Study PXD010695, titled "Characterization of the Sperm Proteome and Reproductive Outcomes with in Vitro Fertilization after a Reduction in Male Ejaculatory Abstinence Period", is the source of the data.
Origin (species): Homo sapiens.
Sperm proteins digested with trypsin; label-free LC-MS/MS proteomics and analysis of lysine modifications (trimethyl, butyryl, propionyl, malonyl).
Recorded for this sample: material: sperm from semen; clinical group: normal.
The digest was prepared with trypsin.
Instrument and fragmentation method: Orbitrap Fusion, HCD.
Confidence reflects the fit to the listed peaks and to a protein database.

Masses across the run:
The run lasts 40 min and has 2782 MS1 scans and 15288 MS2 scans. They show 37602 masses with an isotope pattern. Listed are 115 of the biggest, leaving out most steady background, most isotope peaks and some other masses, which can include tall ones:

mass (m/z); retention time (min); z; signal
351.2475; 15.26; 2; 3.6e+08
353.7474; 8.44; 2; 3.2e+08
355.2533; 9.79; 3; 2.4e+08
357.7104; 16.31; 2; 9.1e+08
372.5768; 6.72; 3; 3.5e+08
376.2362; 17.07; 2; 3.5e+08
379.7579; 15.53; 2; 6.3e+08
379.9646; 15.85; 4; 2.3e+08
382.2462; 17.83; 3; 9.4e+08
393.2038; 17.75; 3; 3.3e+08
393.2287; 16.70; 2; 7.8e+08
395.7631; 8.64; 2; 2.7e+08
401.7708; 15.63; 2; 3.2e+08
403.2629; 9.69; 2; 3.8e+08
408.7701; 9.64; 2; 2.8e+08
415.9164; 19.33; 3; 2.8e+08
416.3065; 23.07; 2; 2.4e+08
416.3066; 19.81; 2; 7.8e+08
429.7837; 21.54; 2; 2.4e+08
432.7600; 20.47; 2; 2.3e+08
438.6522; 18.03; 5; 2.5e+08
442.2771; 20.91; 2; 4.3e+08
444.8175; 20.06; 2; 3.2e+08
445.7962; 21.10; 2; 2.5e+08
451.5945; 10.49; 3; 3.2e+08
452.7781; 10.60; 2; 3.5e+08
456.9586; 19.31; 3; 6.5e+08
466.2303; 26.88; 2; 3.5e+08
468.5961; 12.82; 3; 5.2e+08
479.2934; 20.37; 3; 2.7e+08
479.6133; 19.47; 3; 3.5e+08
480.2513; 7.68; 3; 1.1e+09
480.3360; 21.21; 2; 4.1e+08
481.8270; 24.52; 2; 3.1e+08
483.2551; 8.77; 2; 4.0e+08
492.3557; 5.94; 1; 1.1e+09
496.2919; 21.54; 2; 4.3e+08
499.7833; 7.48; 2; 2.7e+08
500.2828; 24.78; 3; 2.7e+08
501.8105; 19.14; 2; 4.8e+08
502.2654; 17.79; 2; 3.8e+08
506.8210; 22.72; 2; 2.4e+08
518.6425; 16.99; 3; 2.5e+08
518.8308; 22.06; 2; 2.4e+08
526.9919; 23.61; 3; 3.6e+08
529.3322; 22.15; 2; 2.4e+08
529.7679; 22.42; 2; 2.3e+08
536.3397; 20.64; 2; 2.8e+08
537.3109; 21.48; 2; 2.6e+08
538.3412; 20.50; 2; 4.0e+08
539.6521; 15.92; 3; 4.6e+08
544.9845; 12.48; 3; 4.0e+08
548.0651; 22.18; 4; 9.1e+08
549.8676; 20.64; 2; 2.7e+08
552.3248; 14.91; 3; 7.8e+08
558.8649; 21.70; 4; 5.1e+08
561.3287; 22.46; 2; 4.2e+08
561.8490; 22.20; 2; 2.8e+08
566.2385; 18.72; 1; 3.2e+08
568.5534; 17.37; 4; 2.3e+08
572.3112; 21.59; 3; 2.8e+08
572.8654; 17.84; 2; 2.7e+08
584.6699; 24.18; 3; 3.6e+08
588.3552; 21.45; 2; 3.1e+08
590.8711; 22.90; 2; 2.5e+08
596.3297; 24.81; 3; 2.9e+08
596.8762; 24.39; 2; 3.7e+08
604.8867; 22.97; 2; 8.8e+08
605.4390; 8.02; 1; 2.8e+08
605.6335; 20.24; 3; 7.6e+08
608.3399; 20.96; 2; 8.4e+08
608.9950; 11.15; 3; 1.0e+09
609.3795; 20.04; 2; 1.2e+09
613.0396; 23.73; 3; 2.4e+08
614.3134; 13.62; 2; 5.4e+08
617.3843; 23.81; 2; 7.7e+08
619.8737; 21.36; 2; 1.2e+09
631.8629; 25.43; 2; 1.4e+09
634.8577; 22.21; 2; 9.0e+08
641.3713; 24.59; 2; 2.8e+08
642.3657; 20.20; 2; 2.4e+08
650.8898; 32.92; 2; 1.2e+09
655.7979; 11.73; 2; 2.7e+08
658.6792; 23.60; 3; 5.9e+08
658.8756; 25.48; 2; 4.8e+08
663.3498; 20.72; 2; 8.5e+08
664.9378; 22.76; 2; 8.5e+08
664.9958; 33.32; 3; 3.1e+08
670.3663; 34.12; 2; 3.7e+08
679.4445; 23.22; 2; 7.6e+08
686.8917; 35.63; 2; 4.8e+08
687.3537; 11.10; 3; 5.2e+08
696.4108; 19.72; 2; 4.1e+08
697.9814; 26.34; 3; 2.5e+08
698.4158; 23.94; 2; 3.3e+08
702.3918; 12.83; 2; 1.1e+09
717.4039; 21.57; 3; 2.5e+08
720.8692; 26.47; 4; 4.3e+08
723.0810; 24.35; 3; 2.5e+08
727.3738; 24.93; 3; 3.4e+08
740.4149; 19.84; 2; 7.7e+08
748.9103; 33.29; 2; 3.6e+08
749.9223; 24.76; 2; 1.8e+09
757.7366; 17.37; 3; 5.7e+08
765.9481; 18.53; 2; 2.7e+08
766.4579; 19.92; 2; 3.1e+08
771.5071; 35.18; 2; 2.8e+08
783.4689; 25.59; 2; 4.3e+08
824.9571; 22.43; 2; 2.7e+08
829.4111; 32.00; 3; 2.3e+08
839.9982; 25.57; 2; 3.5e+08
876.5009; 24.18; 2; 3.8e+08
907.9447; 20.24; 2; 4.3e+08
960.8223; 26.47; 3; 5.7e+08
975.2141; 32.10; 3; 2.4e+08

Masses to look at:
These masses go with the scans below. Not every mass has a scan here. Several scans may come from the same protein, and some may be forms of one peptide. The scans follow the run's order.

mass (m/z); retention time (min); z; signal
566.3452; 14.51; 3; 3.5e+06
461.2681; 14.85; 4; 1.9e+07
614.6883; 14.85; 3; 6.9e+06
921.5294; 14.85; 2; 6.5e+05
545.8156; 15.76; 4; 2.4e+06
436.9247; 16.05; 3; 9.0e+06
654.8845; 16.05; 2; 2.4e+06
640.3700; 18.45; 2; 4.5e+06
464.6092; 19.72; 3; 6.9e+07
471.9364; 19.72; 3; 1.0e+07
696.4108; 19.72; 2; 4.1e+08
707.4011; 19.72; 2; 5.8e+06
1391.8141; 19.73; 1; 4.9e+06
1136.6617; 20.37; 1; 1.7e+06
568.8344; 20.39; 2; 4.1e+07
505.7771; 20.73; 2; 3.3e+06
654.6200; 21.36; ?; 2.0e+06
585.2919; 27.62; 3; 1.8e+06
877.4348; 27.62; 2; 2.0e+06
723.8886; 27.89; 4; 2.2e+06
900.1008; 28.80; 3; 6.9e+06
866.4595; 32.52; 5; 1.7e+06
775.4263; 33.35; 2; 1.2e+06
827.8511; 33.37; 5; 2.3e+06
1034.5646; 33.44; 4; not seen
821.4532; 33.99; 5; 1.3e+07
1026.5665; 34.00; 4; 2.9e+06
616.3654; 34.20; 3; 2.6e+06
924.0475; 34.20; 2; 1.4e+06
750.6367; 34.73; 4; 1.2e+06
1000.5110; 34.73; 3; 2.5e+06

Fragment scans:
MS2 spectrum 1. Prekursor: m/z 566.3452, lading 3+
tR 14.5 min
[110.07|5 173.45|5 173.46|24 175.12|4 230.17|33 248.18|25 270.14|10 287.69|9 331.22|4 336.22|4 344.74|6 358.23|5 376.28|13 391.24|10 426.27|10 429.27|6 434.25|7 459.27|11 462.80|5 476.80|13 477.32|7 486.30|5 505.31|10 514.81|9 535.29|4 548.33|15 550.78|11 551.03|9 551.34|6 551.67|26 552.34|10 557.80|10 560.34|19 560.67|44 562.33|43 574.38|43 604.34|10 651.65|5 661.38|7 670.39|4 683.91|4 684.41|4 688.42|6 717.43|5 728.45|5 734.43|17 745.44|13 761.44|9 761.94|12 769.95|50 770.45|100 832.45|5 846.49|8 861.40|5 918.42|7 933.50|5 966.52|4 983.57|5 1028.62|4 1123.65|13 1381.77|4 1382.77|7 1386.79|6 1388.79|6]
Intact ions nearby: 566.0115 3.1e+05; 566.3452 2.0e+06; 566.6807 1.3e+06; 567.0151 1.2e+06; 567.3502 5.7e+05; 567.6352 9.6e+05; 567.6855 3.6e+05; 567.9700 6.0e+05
Top hit: [TMT6plex]-TK[TMT6plex]YTGNPTK[TMT6plex]
P(correct): 99%
Next best: -
Identified fragments: y1 376.28, y2 477.32, y3 574.38, y3²⁺ 287.69, y4 688.42, y5 745.44, y6 846.49, y8²⁺ 683.91, b1 331.22, b2²⁺ 344.74, b3²⁺ 426.27, b4²⁺ 476.80, b5²⁺ 505.31, b6 1123.65, b6²⁺ 562.33, b8²⁺ 661.38, precursor-H2O³⁺ 560.34, precursor-NH3³⁺ 560.67, tag ion 230.17, y8²⁺ isotope 684.41

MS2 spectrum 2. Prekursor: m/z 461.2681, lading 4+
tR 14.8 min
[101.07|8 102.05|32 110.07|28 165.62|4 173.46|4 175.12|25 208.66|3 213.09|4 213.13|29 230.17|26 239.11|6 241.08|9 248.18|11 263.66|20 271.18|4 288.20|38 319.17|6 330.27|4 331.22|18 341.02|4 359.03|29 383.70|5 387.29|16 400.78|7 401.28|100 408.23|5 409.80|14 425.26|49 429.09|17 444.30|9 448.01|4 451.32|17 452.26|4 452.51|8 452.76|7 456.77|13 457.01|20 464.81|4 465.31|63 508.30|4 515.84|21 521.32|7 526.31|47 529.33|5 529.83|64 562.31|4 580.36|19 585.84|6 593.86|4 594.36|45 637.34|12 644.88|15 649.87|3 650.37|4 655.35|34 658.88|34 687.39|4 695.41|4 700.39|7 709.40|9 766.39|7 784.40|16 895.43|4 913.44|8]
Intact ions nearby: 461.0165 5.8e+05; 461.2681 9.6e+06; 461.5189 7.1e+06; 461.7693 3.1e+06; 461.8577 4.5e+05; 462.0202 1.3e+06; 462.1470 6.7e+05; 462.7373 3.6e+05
Top hit: [TMT6plex]-TLK[TMT6plex]QEEETHIR
P(correct): 99%
Next best: -
Identified fragments: y1 175.12, y2 288.20, y3 425.26, y3²⁺ 213.13, y4 526.31, y4²⁺ 263.66, y5 655.35, y6 784.40, y7 913.44, b1 331.22, b2 444.30, b3²⁺ 401.28, b4²⁺ 465.31, b5²⁺ 529.83, b6²⁺ 594.36, b7²⁺ 658.88, b8²⁺ 709.40, y2-NH3 271.18, y3-NH3 408.23, y4-H2O 508.30, y5-H2O 637.34, y5-H2O²⁺ 319.17, y6-H2O 766.39, y6-H2O²⁺ 383.70, y7-H2O 895.43, b5-NH3²⁺ 521.32, b6-NH3²⁺ 585.84, b7-H2O²⁺ 649.87, b7-NH3²⁺ 650.37, b8-H2O²⁺ 700.39, precursor-H2O⁴⁺ 456.77, precursor-NH3⁴⁺ 457.01, int(TH) 239.11, imm Q 101.07, imm E 102.05, imm H 110.07, tag ion 230.17

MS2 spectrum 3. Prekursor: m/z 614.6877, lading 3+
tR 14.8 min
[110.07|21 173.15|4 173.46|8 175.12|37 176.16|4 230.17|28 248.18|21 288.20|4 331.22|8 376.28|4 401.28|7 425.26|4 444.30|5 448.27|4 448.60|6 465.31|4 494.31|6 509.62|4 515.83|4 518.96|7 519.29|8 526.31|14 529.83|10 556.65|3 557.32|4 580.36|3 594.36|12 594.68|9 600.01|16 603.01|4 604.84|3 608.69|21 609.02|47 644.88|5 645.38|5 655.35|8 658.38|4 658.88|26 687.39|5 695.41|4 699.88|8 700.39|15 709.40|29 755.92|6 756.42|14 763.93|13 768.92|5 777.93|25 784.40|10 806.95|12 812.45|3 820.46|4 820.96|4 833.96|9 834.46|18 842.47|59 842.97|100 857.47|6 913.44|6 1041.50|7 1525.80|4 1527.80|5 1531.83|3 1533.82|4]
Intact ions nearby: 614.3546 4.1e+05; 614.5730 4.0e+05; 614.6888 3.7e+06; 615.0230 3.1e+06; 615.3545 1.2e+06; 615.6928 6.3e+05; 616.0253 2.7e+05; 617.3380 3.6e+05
Same neutral mass as scan 2, in a different charge state and at about the same time. Recurring here: that scan's b8²⁺, y1, y2, y3, y4, y5, y6 and y7.
Top hit: [TMT6plex]-TLK[TMT6plex]QEEETHIR
P(correct): 99%
Next best: -
Identified fragments: y1 175.12, y2 288.20, y3 425.26, y4 526.31, y5 655.35, y6 784.40, y7 913.44, y8 1041.50, y9²⁺ 699.88, y10²⁺ 756.42, b1 331.22, b2 444.30, b3²⁺ 401.28, b4²⁺ 465.31, b5²⁺ 529.83, b6²⁺ 594.36, b7²⁺ 658.88, b8²⁺ 709.40, b9²⁺ 777.93, b8-H2O²⁺ 700.39, b9-H2O²⁺ 768.92, precursor-H2O³⁺ 608.69, precursor-NH3³⁺ 609.02, imm H 110.07, tag ion 230.17

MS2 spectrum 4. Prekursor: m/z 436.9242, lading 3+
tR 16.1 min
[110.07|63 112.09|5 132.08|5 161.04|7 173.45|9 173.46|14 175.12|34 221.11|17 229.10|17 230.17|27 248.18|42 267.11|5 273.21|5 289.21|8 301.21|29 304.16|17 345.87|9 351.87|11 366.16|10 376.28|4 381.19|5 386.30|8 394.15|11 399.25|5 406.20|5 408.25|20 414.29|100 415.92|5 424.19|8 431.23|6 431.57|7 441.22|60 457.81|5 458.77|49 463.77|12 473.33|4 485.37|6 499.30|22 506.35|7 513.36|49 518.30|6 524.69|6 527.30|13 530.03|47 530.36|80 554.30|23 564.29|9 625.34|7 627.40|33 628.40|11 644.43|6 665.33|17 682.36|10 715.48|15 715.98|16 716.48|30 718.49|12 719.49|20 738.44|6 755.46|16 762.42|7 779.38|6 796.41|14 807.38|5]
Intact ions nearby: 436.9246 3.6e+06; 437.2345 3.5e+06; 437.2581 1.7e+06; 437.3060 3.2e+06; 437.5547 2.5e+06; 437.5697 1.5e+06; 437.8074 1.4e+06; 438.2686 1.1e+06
Top hit: [TMT6plex]-ALVNQLHER
P(correct): 99%
Next best: -
Identified fragments: y1 175.12, y2 304.16, y3 441.22, y3²⁺ 221.11, y4 554.30, y5 682.36, y6 796.41, b1 301.21, b2 414.29, b3 513.36, b4 627.40, b5 755.46, y3-NH3 424.19, y5-NH3 665.33, y6-NH3 779.38, b5-NH3 738.44, a1 273.21, a2 386.30, a3 485.37, int(HE) 267.11, imm H 110.07, imm R-NH3 112.09, tag ion 230.17

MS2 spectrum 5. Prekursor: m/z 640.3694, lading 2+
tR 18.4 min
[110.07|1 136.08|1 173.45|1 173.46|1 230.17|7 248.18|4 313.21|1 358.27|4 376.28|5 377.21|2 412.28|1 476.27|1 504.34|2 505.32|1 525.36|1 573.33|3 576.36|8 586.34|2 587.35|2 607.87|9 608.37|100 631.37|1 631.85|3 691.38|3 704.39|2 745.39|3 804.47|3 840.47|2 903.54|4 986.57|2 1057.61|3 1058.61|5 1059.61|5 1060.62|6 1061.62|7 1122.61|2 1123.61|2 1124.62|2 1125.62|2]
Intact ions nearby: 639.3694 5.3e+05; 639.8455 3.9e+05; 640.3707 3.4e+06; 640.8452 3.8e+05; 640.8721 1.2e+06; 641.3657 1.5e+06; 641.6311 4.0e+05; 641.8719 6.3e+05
Top hit: [TMT6plex]-M[Oxidation]VLDAEK[TMT6plex]
P(correct): 99%
Next best: -
Identified fragments: y1 376.28, y2 505.32, y3 576.36, y4 691.38, y5 804.47, y6 903.54, b1 377.21, b2 476.27, b4 704.39, y1-H2O 358.27, b2-CH4SO 412.28, b3-CH4SO 525.36, b6-CH4SO 840.47, precursor-CH4SO²⁺ 608.37, precursor-H2O²⁺ 631.37, tag ion 230.17

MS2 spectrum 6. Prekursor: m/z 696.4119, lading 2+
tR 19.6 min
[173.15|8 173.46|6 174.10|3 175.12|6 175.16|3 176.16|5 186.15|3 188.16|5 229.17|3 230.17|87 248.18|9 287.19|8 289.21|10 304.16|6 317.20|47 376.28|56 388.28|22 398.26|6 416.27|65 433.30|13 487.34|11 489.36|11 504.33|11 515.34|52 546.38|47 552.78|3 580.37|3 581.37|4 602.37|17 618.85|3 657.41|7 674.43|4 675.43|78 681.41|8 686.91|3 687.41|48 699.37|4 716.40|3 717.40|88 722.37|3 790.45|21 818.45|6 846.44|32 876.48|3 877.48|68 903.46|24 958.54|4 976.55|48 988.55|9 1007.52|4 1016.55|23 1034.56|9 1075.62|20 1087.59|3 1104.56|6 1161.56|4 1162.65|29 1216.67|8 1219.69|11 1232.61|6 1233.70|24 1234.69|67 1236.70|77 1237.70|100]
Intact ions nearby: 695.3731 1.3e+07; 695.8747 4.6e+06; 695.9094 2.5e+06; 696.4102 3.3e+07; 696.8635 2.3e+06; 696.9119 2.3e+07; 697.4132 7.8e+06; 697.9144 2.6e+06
Top hit: [TMT6plex]-SVVSDEGLK[TMT6plex]
P(correct): 99%
Next best: -
Identified fragments: y1 376.28, y2 489.36, y3 546.38, y4 675.43, y5 790.45, y6 877.48, y7 976.55, y8 1075.62, b1 317.20, b2 416.27, b3 515.34, b4 602.37, b5 717.40, b6 846.44, b7 903.46, b8 1016.55, y4-H2O 657.41, y7-H2O 958.54, b2-H2O 398.26, a1 289.21, a2 388.28, a3 487.34, a6 818.45, a8 988.55, precursor-H2O²⁺ 687.41, tag ion 230.17

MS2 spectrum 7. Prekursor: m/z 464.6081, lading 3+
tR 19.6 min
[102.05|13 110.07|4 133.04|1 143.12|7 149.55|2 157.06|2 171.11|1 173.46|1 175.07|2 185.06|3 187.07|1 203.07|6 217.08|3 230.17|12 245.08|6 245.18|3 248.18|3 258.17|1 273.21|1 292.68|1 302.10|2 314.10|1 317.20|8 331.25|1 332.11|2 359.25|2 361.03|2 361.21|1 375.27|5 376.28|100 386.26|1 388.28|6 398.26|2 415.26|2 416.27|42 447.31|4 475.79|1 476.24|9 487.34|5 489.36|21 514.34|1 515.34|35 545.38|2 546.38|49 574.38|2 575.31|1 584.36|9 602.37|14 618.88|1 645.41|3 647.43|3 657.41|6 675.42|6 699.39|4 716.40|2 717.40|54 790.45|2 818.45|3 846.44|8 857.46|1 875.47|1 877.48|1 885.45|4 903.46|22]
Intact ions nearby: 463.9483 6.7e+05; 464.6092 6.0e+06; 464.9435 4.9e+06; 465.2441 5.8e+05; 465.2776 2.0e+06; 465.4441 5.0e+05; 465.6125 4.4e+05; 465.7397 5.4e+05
The same neutral mass as scan 6, in a different charge state and at about the same time. The peaks in common include that scan's b6, b7, y1, y2, y3, y4, y5 and y6.
Top hit: [TMT6plex]-SVVSDEGLK[TMT6plex]
P(correct): 99%
Next best: -
Identified fragments: y1 376.28, y2 489.36, y2²⁺ 245.18, y3 546.38, y4 675.42, y5 790.45, y6 877.48, b1 317.20, b2 416.27, b3 515.34, b4 602.37, b5 717.40, b6 846.44, b7 903.46, y1-NH3 359.25, y4-H2O 657.41, b2-H2O 398.26, b4-H2O 584.36, b5-H2O 699.39, b7-H2O 885.45, a2 388.28, a3 487.34, a4 574.38, a6 818.45, a7 875.47, int(GL-CO) 143.12, int(GL) 171.11, int(SD-CO) 175.07, int(SD-H2O) 185.06, int(EG) 187.07, int(SD) 203.07, int(DE-CO) 217.08, int(DE) 245.08, int(DEG) 302.10, int(SDE-H2O) 314.10, int(SDE) 332.11, imm E 102.05, tag ion 230.17

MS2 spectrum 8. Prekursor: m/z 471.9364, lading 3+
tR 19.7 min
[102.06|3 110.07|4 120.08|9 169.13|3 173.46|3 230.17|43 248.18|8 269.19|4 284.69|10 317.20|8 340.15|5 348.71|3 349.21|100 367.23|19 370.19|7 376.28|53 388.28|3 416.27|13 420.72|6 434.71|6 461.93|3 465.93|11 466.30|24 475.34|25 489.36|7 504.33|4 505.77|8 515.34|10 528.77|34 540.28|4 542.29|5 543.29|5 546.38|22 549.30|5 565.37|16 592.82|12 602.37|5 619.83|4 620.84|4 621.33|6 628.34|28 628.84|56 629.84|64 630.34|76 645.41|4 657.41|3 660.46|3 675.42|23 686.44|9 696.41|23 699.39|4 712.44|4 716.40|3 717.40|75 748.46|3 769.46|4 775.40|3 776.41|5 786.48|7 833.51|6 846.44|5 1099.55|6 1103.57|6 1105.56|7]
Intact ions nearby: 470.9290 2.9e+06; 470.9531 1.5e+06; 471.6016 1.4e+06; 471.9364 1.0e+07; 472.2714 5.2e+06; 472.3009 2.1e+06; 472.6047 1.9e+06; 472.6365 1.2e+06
Compared with scan 6, this peptide measures about 21.98 Da heavier. Shared peaks include that scan's b1, b2, b3, b4, b5, y1, y2 and y3.
Top hit: [TMT6plex]-SVVSDEGLK[TMT6plex], carrying a sodium ion in place of a proton (+21.982 Da) at an undetermined site
P(correct): 90%
Next best: -
Identified fragments: y1 376.28, y2 489.36, y3 546.38, y4²⁺ 349.21, y8²⁺ 549.30, b1 317.20, b2 416.27, b3 515.34, b4 602.37, b5 717.40, b5-H2O 699.39, a2 388.28, precursor-H2O³⁺ 465.93, tag ion 230.17

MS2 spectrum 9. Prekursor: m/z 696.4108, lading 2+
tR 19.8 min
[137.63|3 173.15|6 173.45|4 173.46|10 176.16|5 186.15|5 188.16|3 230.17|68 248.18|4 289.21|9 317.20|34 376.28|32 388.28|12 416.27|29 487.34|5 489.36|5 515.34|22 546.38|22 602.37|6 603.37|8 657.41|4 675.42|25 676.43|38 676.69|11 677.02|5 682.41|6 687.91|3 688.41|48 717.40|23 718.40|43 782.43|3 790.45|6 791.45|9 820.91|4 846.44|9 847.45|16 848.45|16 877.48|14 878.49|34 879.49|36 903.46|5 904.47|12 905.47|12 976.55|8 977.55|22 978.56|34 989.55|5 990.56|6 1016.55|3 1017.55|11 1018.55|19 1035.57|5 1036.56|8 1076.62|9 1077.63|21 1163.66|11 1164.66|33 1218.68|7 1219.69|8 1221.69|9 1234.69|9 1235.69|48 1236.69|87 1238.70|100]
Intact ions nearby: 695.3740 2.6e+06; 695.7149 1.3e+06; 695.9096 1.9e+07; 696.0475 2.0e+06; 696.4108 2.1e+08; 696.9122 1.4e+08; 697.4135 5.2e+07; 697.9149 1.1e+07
The same precursor as scan 6 and at about the same time. Recurring here: that scan's b8, y1, y2, y3, y4, y5, y6 and y7.
Top hit: [TMT6plex]-SVVSDEGLK[TMT6plex]
P(correct): 99%
Next best: -
Identified fragments: y1 376.28, y2 489.36, y3 546.38, y4 675.42, y5 790.45, y6 877.48, y7 976.55, b1 317.20, b2 416.27, b3 515.34, b4 602.37, b5 717.40, b6 846.44, b7 903.46, b8 1016.55, y4-H2O 657.41, a1 289.21, a2 388.28, a3 487.34, tag ion 230.17

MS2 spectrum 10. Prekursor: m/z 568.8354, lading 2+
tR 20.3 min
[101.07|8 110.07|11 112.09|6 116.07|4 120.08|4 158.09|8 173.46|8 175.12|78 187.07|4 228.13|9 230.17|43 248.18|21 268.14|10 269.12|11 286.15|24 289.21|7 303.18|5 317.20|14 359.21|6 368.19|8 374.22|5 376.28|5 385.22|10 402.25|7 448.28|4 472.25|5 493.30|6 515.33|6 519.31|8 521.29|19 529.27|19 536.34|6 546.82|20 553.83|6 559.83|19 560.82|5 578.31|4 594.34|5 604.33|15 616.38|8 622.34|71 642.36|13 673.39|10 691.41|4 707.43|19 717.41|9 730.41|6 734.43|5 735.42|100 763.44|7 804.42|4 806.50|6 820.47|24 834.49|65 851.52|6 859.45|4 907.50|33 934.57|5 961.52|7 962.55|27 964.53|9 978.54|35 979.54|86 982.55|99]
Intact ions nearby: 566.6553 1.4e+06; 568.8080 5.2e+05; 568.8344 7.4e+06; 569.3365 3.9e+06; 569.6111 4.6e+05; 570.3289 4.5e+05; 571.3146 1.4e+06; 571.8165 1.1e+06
Top hit: [TMT6plex]-SGFTIVQR
P(correct): 99%
Next best: -
Identified fragments: y1 175.12, y2 303.18, y3 402.25, y4 515.33, y5 616.38, y6 763.44, y7 820.47, b1 317.20, b2 374.22, b3 521.29, b4 622.34, b5 735.42, b6 834.49, b7 962.55, y1-NH3 158.09, y2-NH3 286.15, y3-NH3 385.22, b4-H2O 604.33, b5-H2O 717.41, a1 289.21, a3 493.30, a4 594.34, a5 707.43, a6 806.50, precursor-H2O²⁺ 559.83, int(VQ) 228.13, imm Q 101.07, imm R-NH3 112.09, imm F 120.08, tag ion 230.17

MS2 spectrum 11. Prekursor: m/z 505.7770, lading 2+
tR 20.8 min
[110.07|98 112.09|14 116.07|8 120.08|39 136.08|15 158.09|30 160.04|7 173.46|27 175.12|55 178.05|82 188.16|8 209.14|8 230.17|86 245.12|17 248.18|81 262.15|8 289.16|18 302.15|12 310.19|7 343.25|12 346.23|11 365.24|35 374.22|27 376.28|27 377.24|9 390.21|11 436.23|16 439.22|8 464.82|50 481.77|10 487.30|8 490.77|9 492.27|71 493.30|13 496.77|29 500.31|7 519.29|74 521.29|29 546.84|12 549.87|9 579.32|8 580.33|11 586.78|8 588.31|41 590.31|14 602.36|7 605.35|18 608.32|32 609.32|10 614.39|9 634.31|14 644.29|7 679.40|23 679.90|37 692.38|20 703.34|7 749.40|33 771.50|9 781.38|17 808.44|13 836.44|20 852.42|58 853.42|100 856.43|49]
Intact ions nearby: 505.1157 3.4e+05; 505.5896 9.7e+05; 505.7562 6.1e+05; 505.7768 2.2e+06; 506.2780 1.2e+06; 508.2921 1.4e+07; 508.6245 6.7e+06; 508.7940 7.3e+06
Top hit: [TMT6plex]-FDLSGSR
P(correct): 99%
Next best: -
Identified fragments: y1 175.12, y2 262.15, y5 519.29, y6 634.31, b1 377.24, b2 492.27, b3 605.35, b4 692.38, b5 749.40, b6 836.44, y1-NH3 158.09, y2-NH3 245.12, y3-NH3 302.15, a6 808.44, precursor-H2O²⁺ 496.77, imm R-NH3 112.09, imm F 120.08, tag ion 230.17

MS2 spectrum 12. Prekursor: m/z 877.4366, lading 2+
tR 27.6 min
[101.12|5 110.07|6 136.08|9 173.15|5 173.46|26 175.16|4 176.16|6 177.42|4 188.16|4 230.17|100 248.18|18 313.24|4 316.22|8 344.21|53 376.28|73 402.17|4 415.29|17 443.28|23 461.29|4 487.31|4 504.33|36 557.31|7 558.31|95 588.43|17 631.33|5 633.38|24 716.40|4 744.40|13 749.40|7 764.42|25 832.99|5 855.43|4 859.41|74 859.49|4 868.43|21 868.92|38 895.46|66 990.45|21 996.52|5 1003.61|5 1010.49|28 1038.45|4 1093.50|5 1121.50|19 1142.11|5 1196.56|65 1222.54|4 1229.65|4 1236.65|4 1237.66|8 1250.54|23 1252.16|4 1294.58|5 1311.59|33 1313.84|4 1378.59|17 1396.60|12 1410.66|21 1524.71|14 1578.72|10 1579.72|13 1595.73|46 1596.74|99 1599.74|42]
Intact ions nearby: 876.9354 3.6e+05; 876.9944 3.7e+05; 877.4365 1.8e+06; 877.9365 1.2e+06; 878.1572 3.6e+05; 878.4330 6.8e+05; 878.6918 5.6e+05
Top hit: [TMT6plex]-NVDWDMMEQK[TMT6plex]
P(correct): 99%
Next best: -
Identified fragments: y1 376.28, y2 504.33, y3 633.38, y4 764.42, y5 895.46, y6 1010.49, y7 1196.56, y8 1311.59, y9 1410.66, b1 344.21, b2 443.28, b3 558.31, b5 859.41, b6 990.45, b7 1121.50, b8 1250.54, b9 1378.59, y2-NH3 487.31, a1 316.22, a2 415.29, a7 1093.50, a8 1222.54, precursor-H2O²⁺ 868.43, precursor-NH3²⁺ 868.92, tag ion 230.17

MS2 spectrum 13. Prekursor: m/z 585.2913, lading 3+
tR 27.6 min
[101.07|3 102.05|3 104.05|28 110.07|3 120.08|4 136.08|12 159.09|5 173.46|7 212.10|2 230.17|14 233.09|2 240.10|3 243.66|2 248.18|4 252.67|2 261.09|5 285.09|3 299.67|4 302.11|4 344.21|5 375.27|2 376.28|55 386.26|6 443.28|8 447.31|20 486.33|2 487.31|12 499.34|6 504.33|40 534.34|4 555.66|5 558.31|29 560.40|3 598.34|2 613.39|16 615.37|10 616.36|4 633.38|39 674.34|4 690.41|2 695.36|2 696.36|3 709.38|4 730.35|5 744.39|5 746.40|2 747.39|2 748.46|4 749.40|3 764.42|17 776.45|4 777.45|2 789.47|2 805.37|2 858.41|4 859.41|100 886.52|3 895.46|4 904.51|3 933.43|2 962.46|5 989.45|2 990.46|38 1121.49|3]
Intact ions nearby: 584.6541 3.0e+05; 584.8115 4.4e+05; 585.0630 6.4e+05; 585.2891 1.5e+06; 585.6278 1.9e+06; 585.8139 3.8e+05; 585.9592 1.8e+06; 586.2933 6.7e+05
The same neutral mass as scan 12, in a different charge state and at about the same time. The peaks in common include that scan's b5, b6, b7, y1, y2, y3, y4 and y5.
Top hit: [TMT6plex]-NVDWDMMEQK[TMT6plex]
P(correct): 99%
Next best: -
Identified fragments: y1 376.28, y2 504.33, y2²⁺ 252.67, y3 633.38, y4 764.42, y5 895.46, b1 344.21, b2 443.28, b3 558.31, b4 744.39, b5 859.41, b6 990.46, b7 1121.49, y2-H2O 486.33, y2-NH3 487.31, y3-H2O 615.37, y4-H2O 746.40, y4-NH3 747.39, a6 962.46, int(ME-CO) 233.09, int(ME) 261.09, int(DW) 302.11, imm Q 101.07, imm E 102.05, imm M 104.05, imm W 159.09, tag ion 230.17

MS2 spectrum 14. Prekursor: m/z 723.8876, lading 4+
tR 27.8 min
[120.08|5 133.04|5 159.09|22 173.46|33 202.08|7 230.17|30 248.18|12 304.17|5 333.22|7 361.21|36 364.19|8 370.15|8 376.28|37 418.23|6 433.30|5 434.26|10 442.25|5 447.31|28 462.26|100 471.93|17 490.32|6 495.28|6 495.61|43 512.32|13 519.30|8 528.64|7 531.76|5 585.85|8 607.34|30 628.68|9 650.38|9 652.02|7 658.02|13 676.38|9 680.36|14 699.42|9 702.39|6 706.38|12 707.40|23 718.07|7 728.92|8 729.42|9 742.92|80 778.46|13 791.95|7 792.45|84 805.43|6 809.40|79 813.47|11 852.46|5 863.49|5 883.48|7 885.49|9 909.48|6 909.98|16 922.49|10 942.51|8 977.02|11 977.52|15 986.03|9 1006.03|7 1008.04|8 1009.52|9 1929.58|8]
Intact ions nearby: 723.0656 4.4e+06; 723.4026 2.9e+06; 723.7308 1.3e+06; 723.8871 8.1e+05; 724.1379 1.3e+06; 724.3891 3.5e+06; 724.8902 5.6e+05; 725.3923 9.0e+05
Top hit: [TMT6plex]-K[TMT6plex]GELHFENAVWNSISDC[Carbamidomethyl]AK[TMT6plex]
P(correct): 99%
Next best: -
Identified fragments: y1 376.28, y2 447.31, y3 607.34, y3²⁺ 304.17, y5 809.40, y6 922.49, y7 1009.52, b5²⁺ 512.32, b6²⁺ 585.85, b7²⁺ 650.38, b8²⁺ 707.40, b8³⁺ 471.93, b9²⁺ 742.92, b9³⁺ 495.61, b10²⁺ 792.45, b10³⁺ 528.64, b11²⁺ 885.49, b12²⁺ 942.51, b12³⁺ 628.68, b13²⁺ 986.03, b13-H2O²⁺ 977.02, b13-NH3²⁺ 977.52, int(NS) 202.08, imm F 120.08, imm C(cam) 133.04, imm W 159.09, tag ion 230.17

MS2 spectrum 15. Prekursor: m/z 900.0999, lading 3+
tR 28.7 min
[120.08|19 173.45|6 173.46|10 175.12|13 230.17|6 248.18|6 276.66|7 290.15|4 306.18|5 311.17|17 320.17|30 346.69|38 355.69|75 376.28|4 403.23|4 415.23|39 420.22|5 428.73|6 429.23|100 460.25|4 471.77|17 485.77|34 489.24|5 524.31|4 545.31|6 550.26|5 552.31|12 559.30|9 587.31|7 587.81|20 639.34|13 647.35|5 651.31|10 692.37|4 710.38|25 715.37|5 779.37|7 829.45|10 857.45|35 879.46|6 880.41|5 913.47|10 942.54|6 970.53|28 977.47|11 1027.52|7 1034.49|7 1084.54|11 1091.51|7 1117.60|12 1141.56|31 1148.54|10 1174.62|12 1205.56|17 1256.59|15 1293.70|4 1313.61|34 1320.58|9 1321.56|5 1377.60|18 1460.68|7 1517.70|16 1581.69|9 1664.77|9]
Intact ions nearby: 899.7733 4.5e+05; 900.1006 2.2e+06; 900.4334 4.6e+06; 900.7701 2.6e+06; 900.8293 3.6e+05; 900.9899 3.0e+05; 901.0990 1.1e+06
Top hit: [TMT6plex]-ANHSAFLFGFGDGGGGPTQTM[Oxidation]LDR
P(correct): 99%
Next best: -
Identified fragments: y1 175.12, y2 290.15, y3 403.23, y4 550.26, y5 651.31, y6 779.37, y7 880.41, y8 977.47, y8²⁺ 489.24, y9 1034.49, y10 1091.51, y11 1148.54, y12 1205.56, y13 1320.58, y14 1377.60, y16 1581.69, b3 552.31, b3²⁺ 276.66, b4 639.34, b4²⁺ 320.17, b5 710.38, b5²⁺ 355.69, b6 857.45, b6²⁺ 429.23, b7 970.53, b7²⁺ 485.77, b8 1117.60, b8²⁺ 559.30, b9 1174.62, b9²⁺ 587.81, y5-CH4SO 587.31, y6-CH4SO 715.37, y8-CH4SO 913.47, y10-CH4SO 1027.52, y11-CH4SO 1084.54, y12-CH4SO 1141.56, y13-CH4SO 1256.59, y14-CH4SO 1313.61, y15-CH4SO 1460.68, y16-CH4SO 1517.70, y17-CH4SO 1664.77, b4-H2O²⁺ 311.17, b5-H2O 692.37, b5-H2O²⁺ 346.69, b6-H2O²⁺ 420.22, a3 524.31, a6 829.45, a7 942.54, imm F 120.08, tag ion 230.17

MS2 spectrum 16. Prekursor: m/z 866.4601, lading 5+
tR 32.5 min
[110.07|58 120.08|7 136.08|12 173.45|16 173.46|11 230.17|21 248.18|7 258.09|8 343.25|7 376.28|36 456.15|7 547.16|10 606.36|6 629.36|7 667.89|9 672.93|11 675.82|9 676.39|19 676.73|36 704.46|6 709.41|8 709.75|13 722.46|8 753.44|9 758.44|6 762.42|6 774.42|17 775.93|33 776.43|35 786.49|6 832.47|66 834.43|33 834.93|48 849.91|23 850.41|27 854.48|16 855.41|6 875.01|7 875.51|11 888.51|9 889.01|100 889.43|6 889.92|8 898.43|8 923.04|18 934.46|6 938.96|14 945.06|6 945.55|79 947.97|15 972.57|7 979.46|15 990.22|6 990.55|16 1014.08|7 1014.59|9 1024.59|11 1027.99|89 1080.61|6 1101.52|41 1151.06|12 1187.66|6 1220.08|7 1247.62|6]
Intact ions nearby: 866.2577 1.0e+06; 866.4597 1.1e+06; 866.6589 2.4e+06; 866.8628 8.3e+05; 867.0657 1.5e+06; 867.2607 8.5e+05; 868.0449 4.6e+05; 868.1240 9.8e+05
Top hit: [TMT6plex]-LYELNK[TMT6plex]DSELLIHVFPC[Carbamidomethyl]VPERPGMPC[Carbamidomethyl]PGEDK[TMT6plex] as its M+1 isotope
P(correct): 90%
Next best: -
Identified fragments: y1 376.28, y5 774.42, y6 934.46, y13²⁺ 849.91, y15²⁺ 979.46, y16²⁺ 1027.99, y17²⁺ 1101.52, y18²⁺ 1151.06, b1 343.25, b7²⁺ 667.89, b9²⁺ 775.93, b10²⁺ 832.47, b11²⁺ 889.01, b12²⁺ 945.55, b13²⁺ 1014.08, b13³⁺ 676.39, b14³⁺ 709.41, b15³⁺ 758.44, int(PC[Carbamidomethyl]) 258.09, imm H 110.07, imm F 120.08, imm Y 136.08, tag ion 230.17, b13³⁺ isotope 676.73, b14³⁺ isotope 709.75, b9²⁺ isotope 776.43, y13²⁺ isotope 850.41, b13²⁺ isotope 1014.59

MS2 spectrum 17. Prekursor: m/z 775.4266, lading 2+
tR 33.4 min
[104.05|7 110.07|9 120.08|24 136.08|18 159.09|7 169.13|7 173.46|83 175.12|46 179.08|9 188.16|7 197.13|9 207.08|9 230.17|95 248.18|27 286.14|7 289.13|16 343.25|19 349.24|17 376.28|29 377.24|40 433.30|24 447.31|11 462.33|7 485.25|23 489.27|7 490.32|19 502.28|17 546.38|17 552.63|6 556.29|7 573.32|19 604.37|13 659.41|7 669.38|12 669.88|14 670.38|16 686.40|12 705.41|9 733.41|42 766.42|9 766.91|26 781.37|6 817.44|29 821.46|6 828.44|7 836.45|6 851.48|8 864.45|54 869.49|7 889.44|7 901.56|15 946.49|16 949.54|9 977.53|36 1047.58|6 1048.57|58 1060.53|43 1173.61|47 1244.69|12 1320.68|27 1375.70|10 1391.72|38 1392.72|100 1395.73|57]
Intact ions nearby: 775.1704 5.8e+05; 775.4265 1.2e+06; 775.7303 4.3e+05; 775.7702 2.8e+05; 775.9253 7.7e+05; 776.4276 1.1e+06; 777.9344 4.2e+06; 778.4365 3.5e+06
Top hit: [TMT6plex]-FLNEMIAPVMR
P(correct): 99%
Next best: -
Identified fragments: y1 175.12, y4 502.28, y5 573.32, y6 686.40, y7 817.44, y8 946.49, y9 1060.53, y10 1173.61, b1 377.24, b2 490.32, b3 604.37, b4 733.41, b5 864.45, b6 977.53, b7 1048.57, b9 1244.69, y2-NH3 289.13, y4-NH3 485.25, y5-NH3 556.29, y6-NH3 669.38, a1 349.24, a2 462.33, a4 705.41, a5 836.45, a6 949.54, precursor-H2O²⁺ 766.42, precursor-NH3²⁺ 766.91, int(PV-CO) 169.13, int(PV) 197.13, imm M 104.05, imm F 120.08, tag ion 230.17

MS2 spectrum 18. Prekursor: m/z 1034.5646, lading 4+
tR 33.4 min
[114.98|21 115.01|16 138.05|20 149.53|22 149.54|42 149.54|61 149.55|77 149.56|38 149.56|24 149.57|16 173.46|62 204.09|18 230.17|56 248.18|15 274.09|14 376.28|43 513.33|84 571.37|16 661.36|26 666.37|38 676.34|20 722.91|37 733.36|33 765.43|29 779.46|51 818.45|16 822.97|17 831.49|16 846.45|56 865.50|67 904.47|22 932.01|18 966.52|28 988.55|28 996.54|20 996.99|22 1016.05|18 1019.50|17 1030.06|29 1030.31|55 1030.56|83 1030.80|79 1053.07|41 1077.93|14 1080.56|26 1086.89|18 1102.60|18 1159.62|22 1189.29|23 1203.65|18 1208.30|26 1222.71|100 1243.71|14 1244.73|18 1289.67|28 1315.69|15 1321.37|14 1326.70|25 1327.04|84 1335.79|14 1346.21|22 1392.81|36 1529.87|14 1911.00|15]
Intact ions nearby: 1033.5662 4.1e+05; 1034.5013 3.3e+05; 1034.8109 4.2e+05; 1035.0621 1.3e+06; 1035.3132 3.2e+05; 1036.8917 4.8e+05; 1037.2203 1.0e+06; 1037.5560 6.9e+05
Top hit: [TMT6plex]-ILDK[TMT6plex]C[Carbamidomethyl]NELLSW[Dioxidation]LEVNQLAEK[TMT6plex]DEFDHK[TMT6plex]
P(correct): 90%
Next best: -
Identified fragments: y1 376.28, y2 513.33, y5 904.47, y6 1019.50, y12²⁺ 966.52, y13²⁺ 1016.05, y14²⁺ 1080.56, y17²⁺ 1289.67, y18²⁺ 1346.21, b3 571.37, b7²⁺ 666.37, b8²⁺ 722.91, b9²⁺ 779.46, b10²⁺ 822.97, b11²⁺ 932.01, b12²⁺ 988.55, b13²⁺ 1053.07, b14²⁺ 1102.60, b15²⁺ 1159.62, b21³⁺ 1077.93, b24³⁺ 1208.30, precursor-H2O⁴⁺ 1030.06, precursor-NH3⁴⁺ 1030.31, tag ion 230.17, precursor-NH3⁴⁺ isotope 1030.56, precursor-NH3⁴⁺ 2nd isotope 1030.80

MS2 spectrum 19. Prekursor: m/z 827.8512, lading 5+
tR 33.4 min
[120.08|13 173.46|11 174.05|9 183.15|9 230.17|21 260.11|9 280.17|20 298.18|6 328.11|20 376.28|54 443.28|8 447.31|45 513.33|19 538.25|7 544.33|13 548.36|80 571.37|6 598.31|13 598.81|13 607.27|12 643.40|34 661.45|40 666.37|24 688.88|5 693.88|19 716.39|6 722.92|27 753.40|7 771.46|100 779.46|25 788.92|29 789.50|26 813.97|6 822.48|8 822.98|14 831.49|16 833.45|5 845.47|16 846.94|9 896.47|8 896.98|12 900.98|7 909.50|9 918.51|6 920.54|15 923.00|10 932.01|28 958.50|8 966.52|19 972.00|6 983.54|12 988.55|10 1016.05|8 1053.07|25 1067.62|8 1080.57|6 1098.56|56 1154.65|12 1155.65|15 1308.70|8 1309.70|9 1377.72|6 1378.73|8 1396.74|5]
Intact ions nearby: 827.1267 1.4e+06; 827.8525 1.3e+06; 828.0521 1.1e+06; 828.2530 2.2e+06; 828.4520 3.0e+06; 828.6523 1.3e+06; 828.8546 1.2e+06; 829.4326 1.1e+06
Same neutral mass as scan 18, at another charge and at about the same time. Recurring here: scan 18's b11²⁺, b12²⁺, b13²⁺, y1, y2, y12²⁺, y13²⁺ and y14²⁺.
Top hit: [TMT6plex]-ILDK[TMT6plex]C[Carbamidomethyl]NELLSW[Dioxidation]LEVNQLAEK[TMT6plex]DEFDHK[TMT6plex]
P(correct): 90%
Next best: -
Identified fragments: y1 376.28, y2 513.33, y7²⁺ 688.88, y8²⁺ 753.40, y9²⁺ 788.92, y10²⁺ 845.47, y11²⁺ 909.50, y12²⁺ 966.52, y13²⁺ 1016.05, y14²⁺ 1080.57, b3 571.37, b7²⁺ 666.37, b8²⁺ 722.92, b9²⁺ 779.46, b10²⁺ 822.98, b11²⁺ 932.01, b12²⁺ 988.55, b13²⁺ 1053.07, y11-NH3²⁺ 900.98, b10-H2O²⁺ 813.97, b11-H2O²⁺ 923.00, imm F 120.08, tag ion 230.17

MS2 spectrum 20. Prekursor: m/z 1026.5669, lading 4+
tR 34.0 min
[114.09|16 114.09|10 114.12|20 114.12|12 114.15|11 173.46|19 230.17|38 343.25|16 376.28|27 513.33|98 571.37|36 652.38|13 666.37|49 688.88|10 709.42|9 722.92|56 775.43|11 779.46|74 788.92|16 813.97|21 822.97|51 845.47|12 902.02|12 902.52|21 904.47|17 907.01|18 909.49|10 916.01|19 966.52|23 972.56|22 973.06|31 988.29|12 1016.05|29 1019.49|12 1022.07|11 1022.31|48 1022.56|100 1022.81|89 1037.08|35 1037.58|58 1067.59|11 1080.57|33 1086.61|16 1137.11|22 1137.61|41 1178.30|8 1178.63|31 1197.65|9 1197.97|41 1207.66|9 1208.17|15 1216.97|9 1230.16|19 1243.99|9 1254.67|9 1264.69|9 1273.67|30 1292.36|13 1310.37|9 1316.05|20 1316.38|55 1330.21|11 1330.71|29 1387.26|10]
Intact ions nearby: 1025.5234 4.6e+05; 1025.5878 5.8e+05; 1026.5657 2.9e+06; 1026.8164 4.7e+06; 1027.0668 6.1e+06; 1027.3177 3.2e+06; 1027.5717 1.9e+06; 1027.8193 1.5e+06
Against scan 19, this peptide measures about 31.98 Da lighter. The peaks in common include that scan's y2, y7²⁺, y9²⁺, y10²⁺, y11²⁺, y12²⁺, y13²⁺ and y14²⁺. Moved by the same mass, divided by the ion's charge: that scan's b11²⁺ to 916.01, b12²⁺ to 972.56, b13²⁺ to 1037.08.
Top hit: [TMT6plex]-ILDK[TMT6plex]C[Carbamidomethyl]NELLSWLEVNQLAEK[TMT6plex]DEFDHK[TMT6plex]
P(correct): 99%
Next best: -
Identified fragments: y1 376.28, y2 513.33, y4 775.43, y5 904.47, y7²⁺ 688.88, y9²⁺ 788.92, y10²⁺ 845.47, y11²⁺ 909.49, y12²⁺ 966.52, y13²⁺ 1016.05, y14²⁺ 1080.57, y15²⁺ 1137.11, y16²⁺ 1230.16, y17²⁺ 1273.67, y18²⁺ 1330.21, y23³⁺ 1178.30, b1 343.25, b3 571.37, b7²⁺ 666.37, b8²⁺ 722.92, b9²⁺ 779.46, b10²⁺ 822.97, b11²⁺ 916.01, b12²⁺ 972.56, b13²⁺ 1037.08, b14²⁺ 1086.61, b16²⁺ 1207.66, b24³⁺ 1197.65, b10-H2O²⁺ 813.97, b11-H2O²⁺ 907.01, precursor-H2O⁴⁺ 1022.07, precursor-NH3⁴⁺ 1022.31, tag ion 230.17, b12²⁺ isotope 973.06, precursor-NH3⁴⁺ isotope 1022.56, precursor-NH3⁴⁺ 2nd isotope 1022.81, b13²⁺ isotope 1037.58, y15²⁺ isotope 1137.61, y23³⁺ isotope 1178.63, b16²⁺ isotope 1208.17, y18²⁺ isotope 1330.71

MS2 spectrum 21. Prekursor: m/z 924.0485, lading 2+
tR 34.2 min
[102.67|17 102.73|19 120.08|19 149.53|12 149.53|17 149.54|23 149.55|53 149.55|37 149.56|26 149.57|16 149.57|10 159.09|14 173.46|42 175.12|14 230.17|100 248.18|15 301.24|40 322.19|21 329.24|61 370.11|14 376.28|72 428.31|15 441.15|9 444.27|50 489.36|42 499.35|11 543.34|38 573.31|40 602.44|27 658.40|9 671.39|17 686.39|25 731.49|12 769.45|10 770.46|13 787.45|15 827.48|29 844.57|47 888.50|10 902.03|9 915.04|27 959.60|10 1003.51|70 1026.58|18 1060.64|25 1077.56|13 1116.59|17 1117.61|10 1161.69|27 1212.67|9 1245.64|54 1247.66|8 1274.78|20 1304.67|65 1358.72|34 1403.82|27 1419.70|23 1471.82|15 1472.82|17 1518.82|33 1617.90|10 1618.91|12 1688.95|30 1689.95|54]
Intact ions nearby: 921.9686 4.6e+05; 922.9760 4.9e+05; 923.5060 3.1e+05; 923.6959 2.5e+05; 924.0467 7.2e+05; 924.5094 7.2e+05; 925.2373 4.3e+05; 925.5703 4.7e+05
Top hit: [TMT6plex]-VDELTTDLEILK[TMT6plex]
P(correct): 90%
Next best: -
Identified fragments: y1 376.28, y2 489.36, y3 602.44, y4 731.49, y5 844.57, y6 959.60, y7 1060.64, y8 1161.69, y9 1274.78, y10 1403.82, b1 329.24, b2 444.27, b3 573.31, b4 686.39, b5 787.45, b6 888.50, b7 1003.51, b8 1116.59, b9 1245.64, b10 1358.72, b11 1471.82, a1 301.24, a4 658.40, precursor-H2O²⁺ 915.04, tag ion 230.17, b11 isotope 1472.82

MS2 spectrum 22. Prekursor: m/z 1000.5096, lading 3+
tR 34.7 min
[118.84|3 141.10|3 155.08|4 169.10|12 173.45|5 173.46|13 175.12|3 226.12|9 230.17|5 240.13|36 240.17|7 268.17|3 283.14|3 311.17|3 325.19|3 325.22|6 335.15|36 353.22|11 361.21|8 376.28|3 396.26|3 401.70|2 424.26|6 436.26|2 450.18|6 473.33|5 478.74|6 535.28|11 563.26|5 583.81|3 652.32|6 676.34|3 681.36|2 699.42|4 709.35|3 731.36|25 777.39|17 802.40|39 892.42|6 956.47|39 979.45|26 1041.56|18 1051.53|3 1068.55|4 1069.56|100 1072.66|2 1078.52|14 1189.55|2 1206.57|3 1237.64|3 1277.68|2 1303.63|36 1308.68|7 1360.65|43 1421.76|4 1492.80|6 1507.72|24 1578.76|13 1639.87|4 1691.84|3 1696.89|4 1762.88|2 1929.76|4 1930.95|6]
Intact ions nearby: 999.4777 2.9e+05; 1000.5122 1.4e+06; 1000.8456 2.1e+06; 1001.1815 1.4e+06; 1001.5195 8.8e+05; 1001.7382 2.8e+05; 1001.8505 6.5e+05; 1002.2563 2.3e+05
Top hit: [TMT6plex]-MPGTDAPGIPAALAFGPQVSDTLLDC[Carbamidomethyl]R
P(correct): 99%
Next best: -
Identified fragments: y1 175.12, y2 335.15, y3 450.18, y4 563.26, y5 676.34, y6 777.39, y7 892.42, y8 979.45, y9 1078.52, y10 1206.57, y11 1303.63, y11²⁺ 652.32, y12 1360.65, y13 1507.72, y14 1578.76, y15 1691.84, y16 1762.88, y18 1930.95, b1 361.21, b5 731.36, b6 802.40, b8 956.47, b9 1069.56, b11 1237.64, b12 1308.68, b13 1421.76, b14 1492.80, b15 1639.87, b16 1696.89, y10-NH3 1189.55, a9 1041.56, int(AP-CO) 141.10, int(PG) 155.08, int(AP) 169.10, int(PQ) 226.12, int(PAA) 240.13, int(PGI) 268.17, int(GPQ) 283.14, int(PQV) 325.19, int(IPAA) 353.22, int(PAALA) 424.26, int(PGIPA) 436.26, tag ion 230.17

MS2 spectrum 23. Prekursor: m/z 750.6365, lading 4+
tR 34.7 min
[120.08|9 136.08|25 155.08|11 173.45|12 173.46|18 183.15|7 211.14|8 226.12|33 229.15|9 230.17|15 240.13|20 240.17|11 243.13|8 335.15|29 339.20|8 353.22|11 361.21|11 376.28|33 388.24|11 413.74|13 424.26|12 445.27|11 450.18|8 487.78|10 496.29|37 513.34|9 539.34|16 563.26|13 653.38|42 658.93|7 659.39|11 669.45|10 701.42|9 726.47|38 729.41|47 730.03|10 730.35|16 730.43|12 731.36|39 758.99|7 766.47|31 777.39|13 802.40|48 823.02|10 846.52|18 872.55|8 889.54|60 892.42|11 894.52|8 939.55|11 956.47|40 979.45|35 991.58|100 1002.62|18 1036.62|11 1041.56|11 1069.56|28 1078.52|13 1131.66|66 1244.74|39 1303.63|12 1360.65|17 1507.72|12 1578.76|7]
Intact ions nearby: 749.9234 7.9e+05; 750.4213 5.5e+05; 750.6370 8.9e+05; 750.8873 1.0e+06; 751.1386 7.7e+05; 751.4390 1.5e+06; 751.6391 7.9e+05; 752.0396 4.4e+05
The same neutral mass as scan 22, at another charge and at about the same time. The peaks in common include scan 22's y6, y7, y8, y9, y11, y12, y13 and y14.
Top hit: [TMT6plex]-MPGTDAPGIPAALAFGPQVSDTLLDC[Carbamidomethyl]R
P(correct): 99%
Next best: -
Identified fragments: y2 335.15, y3 450.18, y4 563.26, y6 777.39, y7 892.42, y8 979.45, y9 1078.52, y11 1303.63, y12 1360.65, y13 1507.72, y14 1578.76, b1 361.21, b5 731.36, b6 802.40, b8 956.47, b9 1069.56, a9 1041.56, int(APG) 226.12, int(PAA) 240.13, int(APGI) 339.20, int(IPAA) 353.22, int(PAALA) 424.26, imm F 120.08, tag ion 230.17

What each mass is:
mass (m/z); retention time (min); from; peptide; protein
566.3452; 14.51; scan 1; [TMT6plex]-TK[TMT6plex]YTGNPTK[TMT6plex]; PCYOX1
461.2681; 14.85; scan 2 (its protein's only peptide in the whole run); [TMT6plex]-TLK[TMT6plex]QEEETHIR; PLA2G7 (rests on one peptide)
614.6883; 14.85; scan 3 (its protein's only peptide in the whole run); [TMT6plex]-TLK[TMT6plex]QEEETHIR; PLA2G7 (rests on one peptide)
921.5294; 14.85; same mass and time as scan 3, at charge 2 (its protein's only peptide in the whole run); [TMT6plex]-TLK[TMT6plex]QEEETHIR; PLA2G7 (rests on one peptide)
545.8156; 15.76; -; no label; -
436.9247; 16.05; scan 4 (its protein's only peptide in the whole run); [TMT6plex]-ALVNQLHER; MCCC2 (rests on one peptide)
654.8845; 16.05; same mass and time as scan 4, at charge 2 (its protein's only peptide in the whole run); [TMT6plex]-ALVNQLHER; MCCC2 (rests on one peptide)
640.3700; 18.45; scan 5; [TMT6plex]-M[Oxidation]VLDAEK[TMT6plex]; HSPA1L
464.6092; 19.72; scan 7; [TMT6plex]-SVVSDEGLK[TMT6plex]; HSPA1L
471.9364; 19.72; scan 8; [TMT6plex]-SVVSDEGLK[TMT6plex] plus a sodium ion in place of a proton (+21.982 Da), site not determined; HSPA1L
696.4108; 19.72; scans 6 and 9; [TMT6plex]-SVVSDEGLK[TMT6plex]; HSPA1L
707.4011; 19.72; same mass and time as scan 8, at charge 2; [TMT6plex]-SVVSDEGLK[TMT6plex] with a sodium ion in place of a proton (+21.982 Da) (unlocalised); HSPA1L
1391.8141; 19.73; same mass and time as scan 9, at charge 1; [TMT6plex]-SVVSDEGLK[TMT6plex]; HSPA1L
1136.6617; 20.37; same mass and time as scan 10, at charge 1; [TMT6plex]-SGFTIVQR; NME5
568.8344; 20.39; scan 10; [TMT6plex]-SGFTIVQR; NME5
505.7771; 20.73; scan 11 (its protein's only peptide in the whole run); [TMT6plex]-FDLSGSR; KBTBD11 (rests on one peptide)
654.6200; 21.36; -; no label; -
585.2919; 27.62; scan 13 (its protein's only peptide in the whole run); [TMT6plex]-NVDWDMMEQK[TMT6plex]; PRKCI (rests on one peptide)
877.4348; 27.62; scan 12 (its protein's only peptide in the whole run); [TMT6plex]-NVDWDMMEQK[TMT6plex]; PRKCI (rests on one peptide)
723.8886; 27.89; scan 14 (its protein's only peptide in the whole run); [TMT6plex]-K[TMT6plex]GELHFENAVWNSISDC[Carbamidomethyl]AK[TMT6plex]; STK33 (rests on one peptide)
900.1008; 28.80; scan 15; [TMT6plex]-ANHSAFLFGFGDGGGGPTQTM[Oxidation]LDR; MAN2C1
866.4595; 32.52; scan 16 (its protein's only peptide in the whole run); [TMT6plex]-LYELNK[TMT6plex]DSELLIHVFPC[Carbamidomethyl]VPERPGMPC[Carbamidomethyl]PGEDK[TMT6plex] as its M+1 isotope; PRKCI (rests on one peptide)
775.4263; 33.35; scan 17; [TMT6plex]-FLNEMIAPVMR; PCYOX1
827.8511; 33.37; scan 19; [TMT6plex]-ILDK[TMT6plex]C[Carbamidomethyl]NELLSW[Dioxidation]LEVNQLAEK[TMT6plex]DEFDHK[TMT6plex]; HSPA1L
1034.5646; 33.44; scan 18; [TMT6plex]-ILDK[TMT6plex]C[Carbamidomethyl]NELLSW[Dioxidation]LEVNQLAEK[TMT6plex]DEFDHK[TMT6plex]; HSPA1L
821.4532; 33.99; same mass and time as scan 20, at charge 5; [TMT6plex]-ILDK[TMT6plex]C[Carbamidomethyl]NELLSWLEVNQLAEK[TMT6plex]DEFDHK[TMT6plex]; HSPA1L
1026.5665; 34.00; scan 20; [TMT6plex]-ILDK[TMT6plex]C[Carbamidomethyl]NELLSWLEVNQLAEK[TMT6plex]DEFDHK[TMT6plex]; HSPA1L
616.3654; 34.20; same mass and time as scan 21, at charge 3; [TMT6plex]-VDELTTDLEILK[TMT6plex]; DCTN1
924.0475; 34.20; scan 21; [TMT6plex]-VDELTTDLEILK[TMT6plex]; DCTN1
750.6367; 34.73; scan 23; [TMT6plex]-MPGTDAPGIPAALAFGPQVSDTLLDC[Carbamidomethyl]R; DCTN1
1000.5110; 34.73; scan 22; [TMT6plex]-MPGTDAPGIPAALAFGPQVSDTLLDC[Carbamidomethyl]R; DCTN1

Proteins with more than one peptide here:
- Scans 1 and 17: 2 peptides of Prenylcysteine oxidase 1 (PCYOX1, Q9UHG3). These scans cover residues 212-222 and 283-291 of its 505 residues.
- Scans 5, 6, 7, 8, 9, 18, 19 and 20: 3 peptides of Heat shock 70 kDa protein 1-like (HSPA1L, P34931). These scans cover residues 520-526, 553-561 and 572-597 of its 641 residues.
- Scans 12, 13 and 16: 2 peptides of Protein kinase C iota type (PRKCI, P41743). These scans cover residues 92-122 and 524-533 of its 596 residues.
- Scans 21, 22 and 23: 2 peptides of Dynactin subunit 1 (DCTN1, Q14203). These scans cover residues 332-343 and 805-831 of its 1278 residues.